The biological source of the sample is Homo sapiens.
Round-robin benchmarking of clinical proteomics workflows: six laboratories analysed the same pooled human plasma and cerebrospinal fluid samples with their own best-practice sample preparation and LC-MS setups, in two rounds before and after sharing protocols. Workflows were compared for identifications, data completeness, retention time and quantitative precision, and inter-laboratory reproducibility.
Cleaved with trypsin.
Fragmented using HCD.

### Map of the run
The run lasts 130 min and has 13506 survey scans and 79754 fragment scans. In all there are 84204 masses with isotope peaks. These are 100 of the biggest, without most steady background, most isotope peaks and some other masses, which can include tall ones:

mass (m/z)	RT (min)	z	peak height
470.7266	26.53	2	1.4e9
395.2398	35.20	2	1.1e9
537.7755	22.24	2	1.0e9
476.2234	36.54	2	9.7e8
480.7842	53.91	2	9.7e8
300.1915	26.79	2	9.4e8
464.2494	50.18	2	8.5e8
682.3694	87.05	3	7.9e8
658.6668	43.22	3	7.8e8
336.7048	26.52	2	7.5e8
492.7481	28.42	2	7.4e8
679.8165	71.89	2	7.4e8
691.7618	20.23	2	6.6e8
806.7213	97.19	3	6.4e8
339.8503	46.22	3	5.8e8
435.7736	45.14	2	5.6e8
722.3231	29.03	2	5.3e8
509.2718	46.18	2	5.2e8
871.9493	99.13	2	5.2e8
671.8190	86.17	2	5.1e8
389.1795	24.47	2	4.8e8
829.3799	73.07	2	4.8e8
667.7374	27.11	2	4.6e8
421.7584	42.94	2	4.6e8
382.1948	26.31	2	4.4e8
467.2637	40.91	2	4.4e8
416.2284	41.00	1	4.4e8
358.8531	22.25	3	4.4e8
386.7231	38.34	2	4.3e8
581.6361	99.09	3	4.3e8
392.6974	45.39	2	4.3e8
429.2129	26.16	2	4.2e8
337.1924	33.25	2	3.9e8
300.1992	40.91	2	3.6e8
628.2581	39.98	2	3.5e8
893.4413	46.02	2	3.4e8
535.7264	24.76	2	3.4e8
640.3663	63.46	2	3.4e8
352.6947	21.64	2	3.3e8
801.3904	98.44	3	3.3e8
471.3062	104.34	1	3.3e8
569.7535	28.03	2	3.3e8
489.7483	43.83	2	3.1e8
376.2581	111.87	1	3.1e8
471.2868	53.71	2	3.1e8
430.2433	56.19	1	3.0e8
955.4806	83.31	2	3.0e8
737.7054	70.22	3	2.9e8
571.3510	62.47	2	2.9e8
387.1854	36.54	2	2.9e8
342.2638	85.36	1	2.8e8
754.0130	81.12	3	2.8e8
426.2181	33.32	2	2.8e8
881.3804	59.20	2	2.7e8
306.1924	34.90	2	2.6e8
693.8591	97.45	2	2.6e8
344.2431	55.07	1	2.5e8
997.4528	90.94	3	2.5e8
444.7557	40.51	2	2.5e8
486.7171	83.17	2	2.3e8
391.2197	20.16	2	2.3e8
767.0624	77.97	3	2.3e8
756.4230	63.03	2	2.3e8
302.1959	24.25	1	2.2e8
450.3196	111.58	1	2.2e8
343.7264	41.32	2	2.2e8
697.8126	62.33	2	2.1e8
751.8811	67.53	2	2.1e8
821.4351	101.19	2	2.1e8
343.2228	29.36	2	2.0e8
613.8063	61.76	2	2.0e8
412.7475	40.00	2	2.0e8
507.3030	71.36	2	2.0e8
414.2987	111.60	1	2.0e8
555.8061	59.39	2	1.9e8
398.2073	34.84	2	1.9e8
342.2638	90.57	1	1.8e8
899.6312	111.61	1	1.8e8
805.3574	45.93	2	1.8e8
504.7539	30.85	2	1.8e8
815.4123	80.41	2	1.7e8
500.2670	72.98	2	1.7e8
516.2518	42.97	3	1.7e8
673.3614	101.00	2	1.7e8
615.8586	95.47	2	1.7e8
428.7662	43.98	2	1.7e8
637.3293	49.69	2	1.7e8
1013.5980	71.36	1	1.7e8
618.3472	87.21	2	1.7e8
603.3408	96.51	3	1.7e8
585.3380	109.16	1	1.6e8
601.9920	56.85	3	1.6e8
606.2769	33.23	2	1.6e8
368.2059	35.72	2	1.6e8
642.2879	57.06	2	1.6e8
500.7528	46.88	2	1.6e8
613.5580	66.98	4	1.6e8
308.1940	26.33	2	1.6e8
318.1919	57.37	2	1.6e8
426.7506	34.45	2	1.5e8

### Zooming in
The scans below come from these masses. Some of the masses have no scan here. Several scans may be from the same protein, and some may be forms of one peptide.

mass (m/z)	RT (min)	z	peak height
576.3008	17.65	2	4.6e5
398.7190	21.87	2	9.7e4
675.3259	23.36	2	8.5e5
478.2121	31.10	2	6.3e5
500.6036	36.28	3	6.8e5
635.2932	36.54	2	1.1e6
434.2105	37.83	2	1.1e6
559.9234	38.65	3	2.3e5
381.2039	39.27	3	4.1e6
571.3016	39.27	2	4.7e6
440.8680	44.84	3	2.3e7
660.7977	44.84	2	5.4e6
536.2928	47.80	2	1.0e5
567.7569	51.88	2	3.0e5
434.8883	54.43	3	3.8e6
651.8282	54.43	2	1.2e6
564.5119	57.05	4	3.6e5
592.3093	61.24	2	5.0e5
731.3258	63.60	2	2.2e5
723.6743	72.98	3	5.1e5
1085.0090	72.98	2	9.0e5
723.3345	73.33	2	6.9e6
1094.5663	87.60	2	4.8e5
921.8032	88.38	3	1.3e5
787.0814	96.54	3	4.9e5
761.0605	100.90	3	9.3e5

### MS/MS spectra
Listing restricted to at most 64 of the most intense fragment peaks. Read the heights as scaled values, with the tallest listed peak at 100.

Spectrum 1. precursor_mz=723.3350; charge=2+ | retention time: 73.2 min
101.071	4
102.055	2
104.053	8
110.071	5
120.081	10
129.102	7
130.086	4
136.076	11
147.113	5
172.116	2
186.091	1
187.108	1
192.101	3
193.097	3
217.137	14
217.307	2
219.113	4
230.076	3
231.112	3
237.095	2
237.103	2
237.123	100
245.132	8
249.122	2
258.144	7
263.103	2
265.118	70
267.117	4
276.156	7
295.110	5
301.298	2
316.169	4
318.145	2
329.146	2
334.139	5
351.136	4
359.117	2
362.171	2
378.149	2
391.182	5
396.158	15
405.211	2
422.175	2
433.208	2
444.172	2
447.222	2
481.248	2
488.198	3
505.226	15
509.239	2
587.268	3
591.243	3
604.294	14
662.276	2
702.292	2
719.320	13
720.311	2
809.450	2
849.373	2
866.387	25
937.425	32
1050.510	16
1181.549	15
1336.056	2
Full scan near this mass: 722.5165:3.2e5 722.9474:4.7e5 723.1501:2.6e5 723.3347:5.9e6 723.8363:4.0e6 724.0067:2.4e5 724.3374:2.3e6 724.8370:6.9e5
Candidates, best first:
1) TYMLAFDVNDEK - 0.99
Protein: Alpha-1-acid glycoprotein 1 (ORM1, P02763)
Fragment annotation: y1+ at 147.113, y2+ at 276.156, y3+ at 391.182, y4+ at 505.226, y5+ at 604.294, y6+ at 719.320, y7+ at 866.387, y8+ at 937.425, y9+ at 1050.510, y10+ at 1181.549, b2+ at 265.118, b3+ at 396.158, b4+ at 509.239, y1-H2O+ at 129.102, y1-NH3+ at 130.086, y2-H2O+ at 258.144, y4-NH3+ at 488.198, y5-NH3+ at 587.268, y6-NH3+ at 702.292, b3-H2O+ at 378.149, a2+ at 237.123, a4+ at 481.248, internal-ML-CO at 217.137, internal-AF at 219.113, internal-ND at 230.076, internal-ML at 245.132, internal-FD at 263.103, internal-YM-CO at 267.117, internal-YM at 295.110, internal-MLA at 316.169, internal-DVN at 329.146, internal-AFD at 334.139, internal-NDE at 359.117, internal-FDV at 362.171, internal-AFDV at 433.208, internal-DVND at 444.172, internal-LAFD at 447.222, Imm-E at 102.055, Imm-M at 104.053, Imm-F at 120.081, Imm-Y at 136.076

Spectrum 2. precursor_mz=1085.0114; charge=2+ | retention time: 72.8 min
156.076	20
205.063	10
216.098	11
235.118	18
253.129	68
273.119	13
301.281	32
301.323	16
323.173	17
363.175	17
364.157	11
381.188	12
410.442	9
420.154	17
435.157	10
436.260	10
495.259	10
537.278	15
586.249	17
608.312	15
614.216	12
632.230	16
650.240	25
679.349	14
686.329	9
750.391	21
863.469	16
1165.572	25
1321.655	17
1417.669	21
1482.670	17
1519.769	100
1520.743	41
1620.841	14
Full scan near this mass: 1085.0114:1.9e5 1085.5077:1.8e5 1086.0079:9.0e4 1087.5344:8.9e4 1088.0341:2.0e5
Candidates, best first:
1) NTGM(+15.99)ETPTGVC(+57.02)AALAAAGVQPH - 0.99
Protein: Monocyte differentiation antigen CD14 (CD14, P08571)
Fragment annotation: y1+ at 156.076, y2+ at 253.129, y3+ at 381.188, y5+ at 537.278, y6+ at 608.312, y7+ at 679.349, y8+ at 750.391, y9+ at 863.469, y12+ at 1165.572, y14+ at 1321.655, y16+ at 1519.769, y17+ at 1620.841, b2+ at 216.098, b3+ at 273.119, b4+ at 420.154, b6+ at 650.240, y2-H2O+ at 235.118, y3-H2O+ at 363.175, y3-NH3+ at 364.157, b6-CH4SO+ at 586.249, b6-H2O+ at 632.230, internal-GM(+15.99) at 205.063, internal-TGM(+15.99)E at 435.157

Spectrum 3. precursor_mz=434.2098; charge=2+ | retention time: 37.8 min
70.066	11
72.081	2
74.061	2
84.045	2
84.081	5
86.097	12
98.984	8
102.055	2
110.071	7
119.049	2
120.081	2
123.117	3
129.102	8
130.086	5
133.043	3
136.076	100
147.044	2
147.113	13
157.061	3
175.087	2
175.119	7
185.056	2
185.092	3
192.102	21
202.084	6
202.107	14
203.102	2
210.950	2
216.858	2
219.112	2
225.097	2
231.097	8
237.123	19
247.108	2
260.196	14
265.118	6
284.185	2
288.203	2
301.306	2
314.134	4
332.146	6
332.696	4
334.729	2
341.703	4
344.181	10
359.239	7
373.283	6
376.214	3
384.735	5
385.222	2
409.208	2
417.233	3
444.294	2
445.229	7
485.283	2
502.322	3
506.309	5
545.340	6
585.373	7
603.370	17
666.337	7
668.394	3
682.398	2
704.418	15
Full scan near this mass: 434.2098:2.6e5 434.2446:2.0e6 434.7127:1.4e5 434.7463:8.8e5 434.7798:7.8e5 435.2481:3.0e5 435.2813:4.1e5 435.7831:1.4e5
Candidates, best first:
1) SNC(+57.02)FAIR - 0.85
Protein: Integral membrane protein 2B (ITM2B, Q9Y287)
Fragment annotation: y1+ at 175.119, y2+ at 288.203, y3+ at 359.239, y4+ at 506.309, y5+ at 666.337, b2+ at 202.084, b2-NH3+ at 185.056, Imm-L/I at 86.097, Imm-F at 120.081, Imm-C(cam) at 133.043

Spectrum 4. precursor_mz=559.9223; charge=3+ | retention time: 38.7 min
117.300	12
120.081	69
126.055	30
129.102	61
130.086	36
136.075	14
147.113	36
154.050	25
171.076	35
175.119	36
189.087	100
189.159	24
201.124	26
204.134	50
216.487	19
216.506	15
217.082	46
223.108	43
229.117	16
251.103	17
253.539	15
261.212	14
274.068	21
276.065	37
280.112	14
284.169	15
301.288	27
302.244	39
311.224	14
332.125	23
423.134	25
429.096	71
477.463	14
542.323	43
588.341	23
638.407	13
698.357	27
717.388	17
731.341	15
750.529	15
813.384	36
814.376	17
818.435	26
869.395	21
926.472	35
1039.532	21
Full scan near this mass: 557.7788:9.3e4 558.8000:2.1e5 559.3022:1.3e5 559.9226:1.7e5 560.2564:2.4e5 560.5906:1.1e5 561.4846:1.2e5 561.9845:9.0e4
Candidates, best first:
1) SEDC(+57.02)FILDHGK(+57.02)DGK - 0.25
2) SEDC(+57.02)FILDH(+57.02)GKDGK - 0.15
These differ only in where the modification sits.
Protein: Gelsolin (GSN, P06396), if the peptide is right
Fragment annotation, assuming the first: y1+ at 147.113, y2+ at 204.134, y6+ at 698.357, y7+ at 813.384, y8+ at 926.472, y12++ at 731.341, b2+ at 217.082, y1-H2O+ at 129.102, y1-NH3+ at 130.086, a2+ at 189.087, internal-DC(+57.02)F at 423.134, Imm-F at 120.081

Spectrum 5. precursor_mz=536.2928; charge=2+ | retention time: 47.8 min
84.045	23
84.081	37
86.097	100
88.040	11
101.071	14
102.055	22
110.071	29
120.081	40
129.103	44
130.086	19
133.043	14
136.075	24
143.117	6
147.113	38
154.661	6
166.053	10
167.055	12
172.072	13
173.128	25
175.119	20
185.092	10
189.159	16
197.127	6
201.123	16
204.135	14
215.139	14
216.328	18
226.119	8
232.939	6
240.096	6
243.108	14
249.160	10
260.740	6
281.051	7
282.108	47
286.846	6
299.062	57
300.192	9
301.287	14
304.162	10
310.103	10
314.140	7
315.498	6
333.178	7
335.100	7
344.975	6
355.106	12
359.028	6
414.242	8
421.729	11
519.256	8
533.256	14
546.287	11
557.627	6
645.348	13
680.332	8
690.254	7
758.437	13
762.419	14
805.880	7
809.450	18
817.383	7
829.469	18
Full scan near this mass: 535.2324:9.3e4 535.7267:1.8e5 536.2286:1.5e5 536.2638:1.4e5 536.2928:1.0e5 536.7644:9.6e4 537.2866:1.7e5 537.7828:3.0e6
Candidates, best first:
1) NGAALVLEER - 0.99
Protein: Contactin-3 (CNTN3, Q9P232)
Fragment annotation: y1+ at 175.119, y2+ at 304.162, y4+ at 546.287, y5+ at 645.348, y6+ at 758.437, y7+ at 829.469, b2+ at 172.072, b3+ at 243.108, b4+ at 314.140, Imm-E-H2O at 84.045, Imm-L/I at 86.097, Imm-E at 102.055

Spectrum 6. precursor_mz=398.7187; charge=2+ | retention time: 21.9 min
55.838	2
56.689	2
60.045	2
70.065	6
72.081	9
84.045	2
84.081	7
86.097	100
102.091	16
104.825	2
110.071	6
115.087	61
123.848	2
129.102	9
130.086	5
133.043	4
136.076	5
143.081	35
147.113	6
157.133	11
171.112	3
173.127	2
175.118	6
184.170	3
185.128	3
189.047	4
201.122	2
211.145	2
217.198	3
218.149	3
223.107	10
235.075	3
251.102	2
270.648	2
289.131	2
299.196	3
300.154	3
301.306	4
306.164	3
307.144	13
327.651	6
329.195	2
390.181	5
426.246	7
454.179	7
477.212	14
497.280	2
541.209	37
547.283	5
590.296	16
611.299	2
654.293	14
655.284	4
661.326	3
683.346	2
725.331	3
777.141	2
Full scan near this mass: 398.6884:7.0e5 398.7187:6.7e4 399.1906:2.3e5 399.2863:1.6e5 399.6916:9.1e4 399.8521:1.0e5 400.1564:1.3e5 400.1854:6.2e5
Candidates, best first:
1) LGEAPPGR - 0.80
Protein: Cerebellin-3 (CBLN3, Q6UW01), if the peptide is right
Fragment annotation: y1+ at 175.118, y3+ at 329.195, y4+ at 426.246, y5+ at 497.280, y7+ at 683.346, b2+ at 171.112, b3+ at 300.154, b6-H2O+ at 547.283, Imm-P at 70.065, Imm-E-H2O at 84.045, Imm-L/I at 86.097

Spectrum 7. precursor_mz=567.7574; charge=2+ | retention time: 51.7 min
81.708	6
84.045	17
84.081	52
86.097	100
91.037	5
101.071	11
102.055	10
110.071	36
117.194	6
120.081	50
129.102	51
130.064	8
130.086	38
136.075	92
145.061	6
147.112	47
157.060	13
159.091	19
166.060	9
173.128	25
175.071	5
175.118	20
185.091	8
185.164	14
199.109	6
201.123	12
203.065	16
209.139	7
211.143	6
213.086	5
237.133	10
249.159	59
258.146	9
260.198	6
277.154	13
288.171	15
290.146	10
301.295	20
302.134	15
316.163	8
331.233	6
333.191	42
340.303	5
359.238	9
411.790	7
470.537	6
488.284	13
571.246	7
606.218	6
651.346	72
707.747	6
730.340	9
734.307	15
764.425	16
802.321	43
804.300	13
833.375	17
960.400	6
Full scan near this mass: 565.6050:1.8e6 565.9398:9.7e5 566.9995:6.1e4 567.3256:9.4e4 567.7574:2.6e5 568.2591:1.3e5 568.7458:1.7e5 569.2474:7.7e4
Candidates, best first:
1) SDVVYTDWK with a sodium ion in place of a proton (+21.982 Da); the site is not settled - 0.90
Protein: Alpha-1-acid glycoprotein 1 (ORM1, P02763)
Fragment annotation: y1+ at 147.112, y2+ at 333.191, y4+ at 571.246, y5+ at 734.307, y6+ at 833.375, b2+ at 203.065, b3+ at 302.134, b7+ at 802.321, y1-H2O+ at 129.102, y1-NH3+ at 130.086, y2-NH3+ at 316.163, a2+ at 175.071, Imm-K-NH3 at 84.081, Imm-Y at 136.075, Imm-W at 159.091

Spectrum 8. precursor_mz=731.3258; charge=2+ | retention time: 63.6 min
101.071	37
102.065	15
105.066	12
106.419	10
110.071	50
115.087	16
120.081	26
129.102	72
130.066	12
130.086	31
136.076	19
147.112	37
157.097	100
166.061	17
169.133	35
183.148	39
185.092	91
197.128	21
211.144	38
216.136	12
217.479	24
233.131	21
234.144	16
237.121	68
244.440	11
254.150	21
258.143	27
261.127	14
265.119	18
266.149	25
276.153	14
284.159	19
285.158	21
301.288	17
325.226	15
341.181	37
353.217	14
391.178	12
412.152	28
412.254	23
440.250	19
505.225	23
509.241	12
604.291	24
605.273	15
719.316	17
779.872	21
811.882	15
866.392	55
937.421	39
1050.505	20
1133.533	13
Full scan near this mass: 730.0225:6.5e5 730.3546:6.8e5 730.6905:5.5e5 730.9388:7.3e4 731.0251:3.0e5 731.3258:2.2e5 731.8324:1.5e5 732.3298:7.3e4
Compared with scan 1, the neutral mass is about 15.98 Da heavier. Recurring here: scan 1's y2+, y3+, y4+, y5+, y6+, y7+, y8+ and y9+.
Candidates, best first:
1) TYM(+15.99)LAFDVNDEK - 0.90
Protein: Alpha-1-acid glycoprotein 1 (ORM1, P02763)
Fragment annotation: y1+ at 147.112, y2+ at 276.153, y3+ at 391.178, y4+ at 505.225, y5+ at 604.291, y6+ at 719.316, y7+ at 866.392, y8+ at 937.421, y9+ at 1050.505, b2+ at 265.119, b3+ at 412.152, y1-H2O+ at 129.102, y1-NH3+ at 130.086, y2-H2O+ at 258.143, a2+ at 237.121, Imm-F at 120.081, Imm-Y at 136.076

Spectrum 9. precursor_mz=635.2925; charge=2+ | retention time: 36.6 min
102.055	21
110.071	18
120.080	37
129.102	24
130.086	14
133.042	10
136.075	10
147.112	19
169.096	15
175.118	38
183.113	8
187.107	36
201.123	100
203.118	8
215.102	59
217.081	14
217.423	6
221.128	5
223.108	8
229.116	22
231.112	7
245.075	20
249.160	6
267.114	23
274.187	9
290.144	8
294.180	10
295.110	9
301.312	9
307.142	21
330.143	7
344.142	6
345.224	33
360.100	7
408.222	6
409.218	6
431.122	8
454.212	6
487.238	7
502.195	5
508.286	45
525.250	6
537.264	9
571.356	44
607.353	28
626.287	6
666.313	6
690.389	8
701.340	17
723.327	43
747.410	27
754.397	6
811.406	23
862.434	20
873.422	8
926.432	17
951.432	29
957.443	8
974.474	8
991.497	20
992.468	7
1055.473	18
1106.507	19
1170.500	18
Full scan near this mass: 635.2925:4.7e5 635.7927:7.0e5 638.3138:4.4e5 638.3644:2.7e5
Candidates, best first:
1) VDEDGM(+15.99)VYAVR - 0.99
Protein: Cadherin-2 (CDH2, P19022)
Fragment annotation: y1+ at 175.118, y2+ at 274.187, y3+ at 345.224, y4+ at 508.286, y5+ at 607.353, y6+ at 754.397, y7+ at 811.406, y8+ at 926.432, y9+ at 1055.473, y10+ at 1170.500, b2+ at 215.102, b3+ at 344.142, y6-CH4SO+ at 690.389, y7-CH4SO+ at 747.410, y8-CH4SO+ at 862.434, y10-CH4SO+ at 1106.507, a2+ at 187.107, prec-H2O++ at 626.287, internal-DED at 360.100, Imm-E at 102.055, Imm-Y at 136.075

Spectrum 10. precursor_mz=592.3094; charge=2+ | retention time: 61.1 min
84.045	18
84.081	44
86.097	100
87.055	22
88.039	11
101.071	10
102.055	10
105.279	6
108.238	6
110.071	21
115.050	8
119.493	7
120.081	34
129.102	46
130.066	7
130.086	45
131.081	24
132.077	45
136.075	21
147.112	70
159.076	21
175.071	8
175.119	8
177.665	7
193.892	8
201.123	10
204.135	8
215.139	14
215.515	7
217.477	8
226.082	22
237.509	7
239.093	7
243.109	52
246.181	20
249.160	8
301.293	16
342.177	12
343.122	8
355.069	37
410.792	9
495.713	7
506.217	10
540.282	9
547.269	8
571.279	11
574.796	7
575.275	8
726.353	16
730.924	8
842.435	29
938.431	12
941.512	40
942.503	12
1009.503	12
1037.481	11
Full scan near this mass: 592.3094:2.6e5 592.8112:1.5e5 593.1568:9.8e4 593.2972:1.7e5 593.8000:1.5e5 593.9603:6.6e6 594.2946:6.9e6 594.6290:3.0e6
Candidates, best first:
1) NQKLEDH(+15.99)GVK - 0.35
Protein: Ecto-ADP-ribosyltransferase 3 (ART3, Q13508), if the peptide is right
Fragment annotation: y1+ at 147.112, y2+ at 246.181, y5+ at 571.279, y8+ at 941.512, b2+ at 243.109, b8+ at 938.431, y1-H2O+ at 129.102, y1-NH3+ at 130.086, b2-NH3+ at 226.082, a1+ at 87.055, Imm-E-H2O at 84.045, Imm-K-NH3 at 84.081, Imm-L/I at 86.097, Imm-D at 88.039, Imm-Q at 101.071, Imm-E at 102.055, Imm-H at 110.071

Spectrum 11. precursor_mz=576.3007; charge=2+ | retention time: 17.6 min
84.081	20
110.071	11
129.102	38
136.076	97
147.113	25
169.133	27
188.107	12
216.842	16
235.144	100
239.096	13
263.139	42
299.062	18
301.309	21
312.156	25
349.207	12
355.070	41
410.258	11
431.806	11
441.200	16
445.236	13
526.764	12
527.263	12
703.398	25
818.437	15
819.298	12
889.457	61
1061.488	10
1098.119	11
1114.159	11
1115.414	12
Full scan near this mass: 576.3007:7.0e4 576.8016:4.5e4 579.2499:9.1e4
Candidates, best first:
1) VYADKPETTK - 0.99
Protein: Alpha-1-acid glycoprotein 1 (ORM1, P02763)
Fragment annotation: y1+ at 147.113, y3+ at 349.207, y6+ at 703.398, y7+ at 818.437, y8+ at 889.457, y8++ at 445.236, y9++ at 526.764, b2+ at 263.139, y1-H2O+ at 129.102, a2+ at 235.144, Imm-K-NH3 at 84.081, Imm-Y at 136.076, y9++ 13C at 527.263

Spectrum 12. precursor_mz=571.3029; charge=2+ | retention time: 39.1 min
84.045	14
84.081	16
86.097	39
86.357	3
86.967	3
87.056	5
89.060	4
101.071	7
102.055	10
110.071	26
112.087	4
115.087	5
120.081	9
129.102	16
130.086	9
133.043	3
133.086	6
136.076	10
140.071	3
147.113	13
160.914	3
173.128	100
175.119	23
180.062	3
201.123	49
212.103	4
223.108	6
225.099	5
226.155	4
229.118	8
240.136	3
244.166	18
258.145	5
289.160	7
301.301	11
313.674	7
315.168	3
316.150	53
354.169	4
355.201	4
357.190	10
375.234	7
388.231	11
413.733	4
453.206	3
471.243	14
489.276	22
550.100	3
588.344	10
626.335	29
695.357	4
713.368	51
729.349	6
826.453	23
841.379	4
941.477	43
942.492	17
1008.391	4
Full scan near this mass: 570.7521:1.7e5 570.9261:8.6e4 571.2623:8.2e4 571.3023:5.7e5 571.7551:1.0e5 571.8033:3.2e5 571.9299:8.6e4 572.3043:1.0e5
Candidates, best first:
1) SLDLSHNSLR - 0.99
Protein: Monocyte differentiation antigen CD14 (CD14, P08571)
Fragment annotation: y1+ at 175.119, y3+ at 375.234, y4+ at 489.276, y5+ at 626.335, y5++ at 313.674, y6+ at 713.368, y6++ at 357.190, y7+ at 826.453, y7++ at 413.733, y8+ at 941.477, y8++ at 471.243, b2+ at 201.123, b3+ at 316.150, y6-H2O+ at 695.357, a2+ at 173.128, internal-SH at 225.099, internal-LD at 229.118, internal-NSL at 315.168, internal-DLSH at 453.206, Imm-L/I at 86.097, Imm-N at 87.056, Imm-H at 110.071, Imm-R-NH3 at 112.087

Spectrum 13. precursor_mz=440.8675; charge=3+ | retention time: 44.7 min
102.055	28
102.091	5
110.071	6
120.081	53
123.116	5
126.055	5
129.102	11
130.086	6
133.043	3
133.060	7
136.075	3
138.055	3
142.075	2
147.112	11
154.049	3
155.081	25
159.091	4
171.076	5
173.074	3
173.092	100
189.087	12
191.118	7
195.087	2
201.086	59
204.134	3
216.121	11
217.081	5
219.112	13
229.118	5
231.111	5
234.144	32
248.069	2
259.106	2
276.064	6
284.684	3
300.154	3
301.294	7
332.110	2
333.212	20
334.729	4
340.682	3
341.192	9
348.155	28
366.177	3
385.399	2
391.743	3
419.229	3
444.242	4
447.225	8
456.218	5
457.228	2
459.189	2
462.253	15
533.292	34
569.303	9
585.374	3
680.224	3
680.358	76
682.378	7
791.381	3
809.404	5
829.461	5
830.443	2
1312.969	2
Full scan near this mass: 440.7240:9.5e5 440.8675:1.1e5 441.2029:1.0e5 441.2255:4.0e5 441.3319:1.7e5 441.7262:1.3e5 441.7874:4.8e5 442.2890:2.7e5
Candidates, best first:
1) SEDC(+57.02)FILDHGK - 0.99
Protein: Gelsolin (GSN, P06396)
Fragment annotation: y1+ at 147.112, y2+ at 204.134, y3+ at 341.192, y4+ at 456.218, y5+ at 569.303, y6+ at 682.378, y7+ at 829.461, b2+ at 217.081, b3+ at 332.110, y1-H2O+ at 129.102, y1-NH3+ at 130.086, a2+ at 189.087, Imm-E at 102.055, Imm-H at 110.071, Imm-F at 120.081, Imm-C(cam) at 133.043

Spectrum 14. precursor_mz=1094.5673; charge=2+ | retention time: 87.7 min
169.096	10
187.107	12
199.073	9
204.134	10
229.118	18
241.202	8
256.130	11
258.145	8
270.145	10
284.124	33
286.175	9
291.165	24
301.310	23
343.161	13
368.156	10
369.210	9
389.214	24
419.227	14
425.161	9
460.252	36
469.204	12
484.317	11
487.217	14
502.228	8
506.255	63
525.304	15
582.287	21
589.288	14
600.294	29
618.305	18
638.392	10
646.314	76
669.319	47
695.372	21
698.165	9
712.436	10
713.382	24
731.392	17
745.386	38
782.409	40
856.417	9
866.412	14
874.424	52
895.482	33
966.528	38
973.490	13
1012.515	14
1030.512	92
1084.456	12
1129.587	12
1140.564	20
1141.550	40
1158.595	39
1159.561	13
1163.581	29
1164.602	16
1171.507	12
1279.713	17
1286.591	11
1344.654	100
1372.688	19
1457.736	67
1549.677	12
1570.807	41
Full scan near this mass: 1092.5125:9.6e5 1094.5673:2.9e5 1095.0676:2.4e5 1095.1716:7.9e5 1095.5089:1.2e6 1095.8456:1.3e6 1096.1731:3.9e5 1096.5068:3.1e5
Candidates, best first:
1) TSTASGLLLWQGVEVGEAGQGK - 0.99
Protein: Basement membrane-specific heparan sulfate proteoglycan core protein (HSPG2, P98160)
Fragment annotation: y2+ at 204.134, y4+ at 389.214, y5+ at 460.252, y6+ at 589.288, y7+ at 646.314, y8+ at 745.386, y9+ at 874.424, y10+ at 973.490, y11+ at 1030.512, y13+ at 1344.654, y14+ at 1457.736, y15+ at 1570.807, b7+ at 618.305, b8+ at 731.392, b11+ at 1158.595, y2-NH3+ at 187.107, y9-H2O+ at 856.417, y11-H2O+ at 1012.515, y12-H2O+ at 1140.564, y12-NH3+ at 1141.550, b4-H2O+ at 343.161, b6-H2O+ at 487.217, b7-H2O+ at 600.294, b8-H2O+ at 713.382, internal-VE at 229.118, internal-SGL at 258.145

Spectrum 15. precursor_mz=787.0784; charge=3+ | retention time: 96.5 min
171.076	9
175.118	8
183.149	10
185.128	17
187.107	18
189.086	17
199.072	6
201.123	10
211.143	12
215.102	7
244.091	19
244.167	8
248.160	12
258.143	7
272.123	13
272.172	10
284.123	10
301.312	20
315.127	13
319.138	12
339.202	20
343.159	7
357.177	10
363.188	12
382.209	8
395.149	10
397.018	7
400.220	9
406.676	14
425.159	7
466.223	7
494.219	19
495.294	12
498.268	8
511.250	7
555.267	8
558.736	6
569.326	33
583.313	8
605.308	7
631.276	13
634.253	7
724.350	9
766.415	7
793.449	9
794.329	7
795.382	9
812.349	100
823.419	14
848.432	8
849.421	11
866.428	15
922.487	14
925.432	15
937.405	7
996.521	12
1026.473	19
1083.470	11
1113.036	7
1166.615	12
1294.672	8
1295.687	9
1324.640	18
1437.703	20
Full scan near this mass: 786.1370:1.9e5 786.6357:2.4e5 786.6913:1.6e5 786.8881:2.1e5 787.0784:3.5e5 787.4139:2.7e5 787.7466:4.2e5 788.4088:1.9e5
Candidates, best first:
1) IAGDAPLQGVLGGALTIPC(+57.02)HVHY - 0.99
Protein: Brevican core protein (BCAN, Q96GW7)
Fragment annotation: y2+ at 319.138, y4+ at 555.267, y6+ at 812.349, y6++ at 406.676, y7+ at 925.432, y8+ at 1026.473, y12+ at 1324.640, y13+ at 1437.703, b2+ at 185.128, b4+ at 357.177, b8+ at 766.415, b9+ at 823.419, b10+ at 922.487, internal-AGD at 244.091, internal-DAP at 284.123, internal-AGDA at 315.127, internal-PLQ at 339.202, internal-PC(+57.02)H at 395.149, internal-PC(+57.02)HVH at 631.276

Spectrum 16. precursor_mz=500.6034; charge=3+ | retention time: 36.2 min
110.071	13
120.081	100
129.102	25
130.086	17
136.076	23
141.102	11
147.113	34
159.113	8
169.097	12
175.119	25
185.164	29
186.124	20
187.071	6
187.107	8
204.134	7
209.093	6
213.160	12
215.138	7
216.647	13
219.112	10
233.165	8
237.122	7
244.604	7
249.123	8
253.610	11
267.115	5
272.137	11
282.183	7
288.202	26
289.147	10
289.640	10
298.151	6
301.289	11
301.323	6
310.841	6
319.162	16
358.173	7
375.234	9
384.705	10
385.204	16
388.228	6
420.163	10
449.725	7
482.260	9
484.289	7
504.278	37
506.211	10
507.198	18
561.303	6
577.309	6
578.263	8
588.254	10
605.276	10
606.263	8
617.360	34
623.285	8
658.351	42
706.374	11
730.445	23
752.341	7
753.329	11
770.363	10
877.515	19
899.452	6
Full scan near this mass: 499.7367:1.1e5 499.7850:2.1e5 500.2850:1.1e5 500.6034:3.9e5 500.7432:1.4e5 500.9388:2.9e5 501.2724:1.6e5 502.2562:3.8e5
Candidates, best first:
1) QGHNSVFLIK(+57.02)GDK - 0.70
Protein: Hemopexin (HPX, P02790), if the peptide is right
Fragment annotation: y1+ at 147.113, y3+ at 319.162, y4+ at 504.278, y5+ at 617.360, y6+ at 730.445, y7+ at 877.515, b6+ at 623.285, b7+ at 770.363, y1-H2O+ at 129.102, y1-NH3+ at 130.086, b4-NH3+ at 420.163, b5-H2O+ at 506.211, b5-NH3+ at 507.198, b5-H2O++ at 253.610, b6-H2O+ at 605.276, b6-NH3+ at 606.263, b7-H2O+ at 752.341, b7-NH3+ at 753.329, internal-SV-CO at 159.113, internal-SV-H2O at 169.097, internal-SV at 187.107, internal-K(+57.02)GD at 358.173, Imm-H at 110.071, Imm-F at 120.081

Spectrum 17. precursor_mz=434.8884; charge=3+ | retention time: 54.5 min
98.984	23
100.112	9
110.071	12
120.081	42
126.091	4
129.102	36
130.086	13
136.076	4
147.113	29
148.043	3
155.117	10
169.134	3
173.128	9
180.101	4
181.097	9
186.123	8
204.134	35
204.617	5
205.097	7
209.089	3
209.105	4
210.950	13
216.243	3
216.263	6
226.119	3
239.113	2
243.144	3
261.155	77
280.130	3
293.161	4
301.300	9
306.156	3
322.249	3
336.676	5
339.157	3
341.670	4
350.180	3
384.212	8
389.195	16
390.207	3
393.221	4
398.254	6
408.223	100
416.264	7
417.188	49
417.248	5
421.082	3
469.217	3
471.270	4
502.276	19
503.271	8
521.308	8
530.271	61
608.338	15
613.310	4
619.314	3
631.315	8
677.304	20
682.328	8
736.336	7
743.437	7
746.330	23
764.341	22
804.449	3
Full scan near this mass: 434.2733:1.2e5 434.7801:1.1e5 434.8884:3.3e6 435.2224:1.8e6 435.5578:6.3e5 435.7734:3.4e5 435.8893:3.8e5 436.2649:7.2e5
Candidates, best first:
1) EPAHLM(+15.99)SLFGGK - 0.99
Protein: Gelsolin (GSN, P06396)
Fragment annotation: y1+ at 147.113, y2+ at 204.134, y3+ at 261.155, y4+ at 408.223, y4++ at 204.617, y5+ at 521.308, y6+ at 608.338, y1-H2O+ at 129.102, y1-NH3+ at 130.086, y2-H2O+ at 186.123, y3-H2O+ at 243.144, b2-H2O+ at 209.089, b3-H2O+ at 280.130, b4-H2O+ at 417.188, b5-H2O+ at 530.271, b6-CH4SO+ at 631.315, b6-H2O+ at 677.304, b6-H2O++ at 339.157, b7-H2O+ at 764.341, internal-FG at 205.097, internal-AH at 209.105, internal-PAH at 306.156, Imm-H at 110.071, Imm-F at 120.081

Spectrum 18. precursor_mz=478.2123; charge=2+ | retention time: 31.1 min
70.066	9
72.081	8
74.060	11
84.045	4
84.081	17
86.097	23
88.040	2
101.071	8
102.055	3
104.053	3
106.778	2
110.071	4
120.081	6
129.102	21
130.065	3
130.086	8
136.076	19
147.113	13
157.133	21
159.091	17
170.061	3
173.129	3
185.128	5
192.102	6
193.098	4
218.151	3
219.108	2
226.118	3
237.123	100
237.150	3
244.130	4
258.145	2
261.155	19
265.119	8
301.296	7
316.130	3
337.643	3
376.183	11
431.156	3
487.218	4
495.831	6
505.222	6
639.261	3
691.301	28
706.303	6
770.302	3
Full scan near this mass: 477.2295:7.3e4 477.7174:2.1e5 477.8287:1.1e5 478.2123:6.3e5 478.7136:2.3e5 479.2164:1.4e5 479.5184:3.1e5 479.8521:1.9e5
Candidates, best first:
1) TYWEDNK - 0.99
Protein: Carboxypeptidase E (CPE, P16870)
Fragment annotation: y1+ at 147.113, y2+ at 261.155, y3+ at 376.183, y4+ at 505.222, y5+ at 691.301, b2+ at 265.119, y1-H2O+ at 129.102, y1-NH3+ at 130.086, y2-NH3+ at 244.130, y4-H2O+ at 487.218, y5-NH3++ at 337.643, a1+ at 74.060, a2+ at 237.123, internal-WE at 316.130, internal-WED at 431.156, Imm-E-H2O at 84.045, Imm-K-NH3 at 84.081, Imm-D at 88.040, Imm-E at 102.055, Imm-Y at 136.076, Imm-W at 159.091

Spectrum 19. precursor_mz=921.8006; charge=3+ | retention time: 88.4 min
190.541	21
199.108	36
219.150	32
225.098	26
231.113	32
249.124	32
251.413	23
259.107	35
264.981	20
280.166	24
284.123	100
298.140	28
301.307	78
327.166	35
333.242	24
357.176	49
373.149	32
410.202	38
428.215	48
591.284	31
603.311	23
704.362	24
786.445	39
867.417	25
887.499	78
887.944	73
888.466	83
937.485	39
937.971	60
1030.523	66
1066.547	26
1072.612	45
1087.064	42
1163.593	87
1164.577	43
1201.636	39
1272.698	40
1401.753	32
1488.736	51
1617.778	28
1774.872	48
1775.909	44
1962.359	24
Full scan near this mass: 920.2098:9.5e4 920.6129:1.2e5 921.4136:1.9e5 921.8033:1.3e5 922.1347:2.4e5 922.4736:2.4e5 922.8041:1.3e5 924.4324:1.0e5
Candidates, best first:
1) TPSAAYLWVGTGASEAEK(+57.02)TGAQELLR - 0.90
Protein: Gelsolin (GSN, P06396)
Fragment annotation: y7+ at 786.445, y8+ at 887.499, y9+ at 1072.612, y10+ at 1201.636, y11+ at 1272.698, y12+ at 1401.753, y13+ at 1488.736, y17+ at 1774.872, y17++ at 887.944, y18++ at 937.485, y19++ at 1030.523, y20++ at 1087.064, b2+ at 199.108, b4+ at 357.176, b5+ at 428.215, b6+ at 591.284, b7+ at 704.362, b5-H2O+ at 410.202, internal-PSAA at 327.166, internal-PSAAYL at 603.311

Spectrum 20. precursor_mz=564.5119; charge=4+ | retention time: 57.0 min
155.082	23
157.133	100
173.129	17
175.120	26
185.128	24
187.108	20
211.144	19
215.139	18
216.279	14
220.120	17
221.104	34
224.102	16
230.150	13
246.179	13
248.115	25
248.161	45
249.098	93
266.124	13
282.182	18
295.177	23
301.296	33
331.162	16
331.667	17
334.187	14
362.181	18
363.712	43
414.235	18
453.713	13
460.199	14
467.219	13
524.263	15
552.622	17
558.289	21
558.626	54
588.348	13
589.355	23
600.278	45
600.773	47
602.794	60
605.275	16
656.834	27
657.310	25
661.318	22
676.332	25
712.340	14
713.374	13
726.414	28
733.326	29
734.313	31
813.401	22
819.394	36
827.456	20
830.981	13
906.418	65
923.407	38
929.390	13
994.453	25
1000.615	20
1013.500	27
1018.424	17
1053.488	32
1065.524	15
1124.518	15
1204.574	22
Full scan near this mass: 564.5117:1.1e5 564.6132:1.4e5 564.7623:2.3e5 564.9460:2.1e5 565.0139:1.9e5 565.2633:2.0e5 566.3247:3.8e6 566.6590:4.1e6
Candidates, best first:
1) ALTSDNHGATYAFSGTHYWR - 0.90
Protein: Hemopexin (HPX, P02790)
Fragment annotation: y1+ at 175.120, y3+ at 524.263, y4+ at 661.318, y4++ at 331.162, y6+ at 819.394, y7+ at 906.418, y7++ at 453.713, y8+ at 1053.488, y9+ at 1124.518, b2+ at 185.128, a2+ at 157.133, internal-HGA at 266.124

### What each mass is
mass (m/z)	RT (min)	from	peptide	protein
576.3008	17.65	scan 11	VYADKPETTK	ORM1
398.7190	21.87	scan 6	LGEAPPGR (uncertain)	CBLN3, if the peptide is right
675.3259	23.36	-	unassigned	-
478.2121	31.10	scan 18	TYWEDNK	CPE
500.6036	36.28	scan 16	QGHNSVFLIK(+57.02)GDK (uncertain)	HPX, if the peptide is right
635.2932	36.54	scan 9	VDEDGM(+15.99)VYAVR	CDH2
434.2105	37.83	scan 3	SNC(+57.02)FAIR	ITM2B
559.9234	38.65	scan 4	SEDC(+57.02)FILDHGK(+57.02)DGK (only a guess)	GSN, if the peptide is right
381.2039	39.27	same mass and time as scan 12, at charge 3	SLDLSHNSLR	CD14
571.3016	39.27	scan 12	SLDLSHNSLR	CD14
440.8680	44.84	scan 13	SEDC(+57.02)FILDHGK	GSN
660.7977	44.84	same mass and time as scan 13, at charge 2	SEDC(+57.02)FILDHGK	GSN
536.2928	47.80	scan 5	NGAALVLEER	CNTN3
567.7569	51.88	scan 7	SDVVYTDWK, carrying a sodium ion in place of a proton (+21.982 Da) at an undetermined site	ORM1
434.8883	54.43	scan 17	EPAHLM(+15.99)SLFGGK	GSN
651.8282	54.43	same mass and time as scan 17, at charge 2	EPAHLM(+15.99)SLFGGK	GSN
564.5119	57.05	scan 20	ALTSDNHGATYAFSGTHYWR	HPX
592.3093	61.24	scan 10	NQKLEDH(+15.99)GVK (only a guess)	ART3, if the peptide is right
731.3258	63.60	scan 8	TYM(+15.99)LAFDVNDEK	ORM1
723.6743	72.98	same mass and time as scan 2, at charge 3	NTGM(+15.99)ETPTGVC(+57.02)AALAAAGVQPH	CD14
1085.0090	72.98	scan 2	NTGM(+15.99)ETPTGVC(+57.02)AALAAAGVQPH	CD14
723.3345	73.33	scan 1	TYMLAFDVNDEK	ORM1
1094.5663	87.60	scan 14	TSTASGLLLWQGVEVGEAGQGK	HSPG2
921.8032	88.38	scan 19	TPSAAYLWVGTGASEAEK(+57.02)TGAQELLR	GSN
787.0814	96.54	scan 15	IAGDAPLQGVLGGALTIPC(+57.02)HVHY	BCAN
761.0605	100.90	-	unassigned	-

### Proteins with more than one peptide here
- Scans 1, 7, 8 and 11: 3 peptides of Alpha-1-acid glycoprotein 1 (ORM1, P02763). These scans cover residues 127-138, 144-153 and 171-179 of its 201 residues.
- Scans 2 and 12: 2 peptides of Monocyte differentiation antigen CD14 (CD14, P08571). These scans cover residues 231-262 of its 375 residues.
- Scans 13, 17 and 19: 3 peptides of Gelsolin (GSN, P06396). These scans cover residues 328-338, 531-542 and 598-623 of its 782 residues. Scan 4 may belong here too.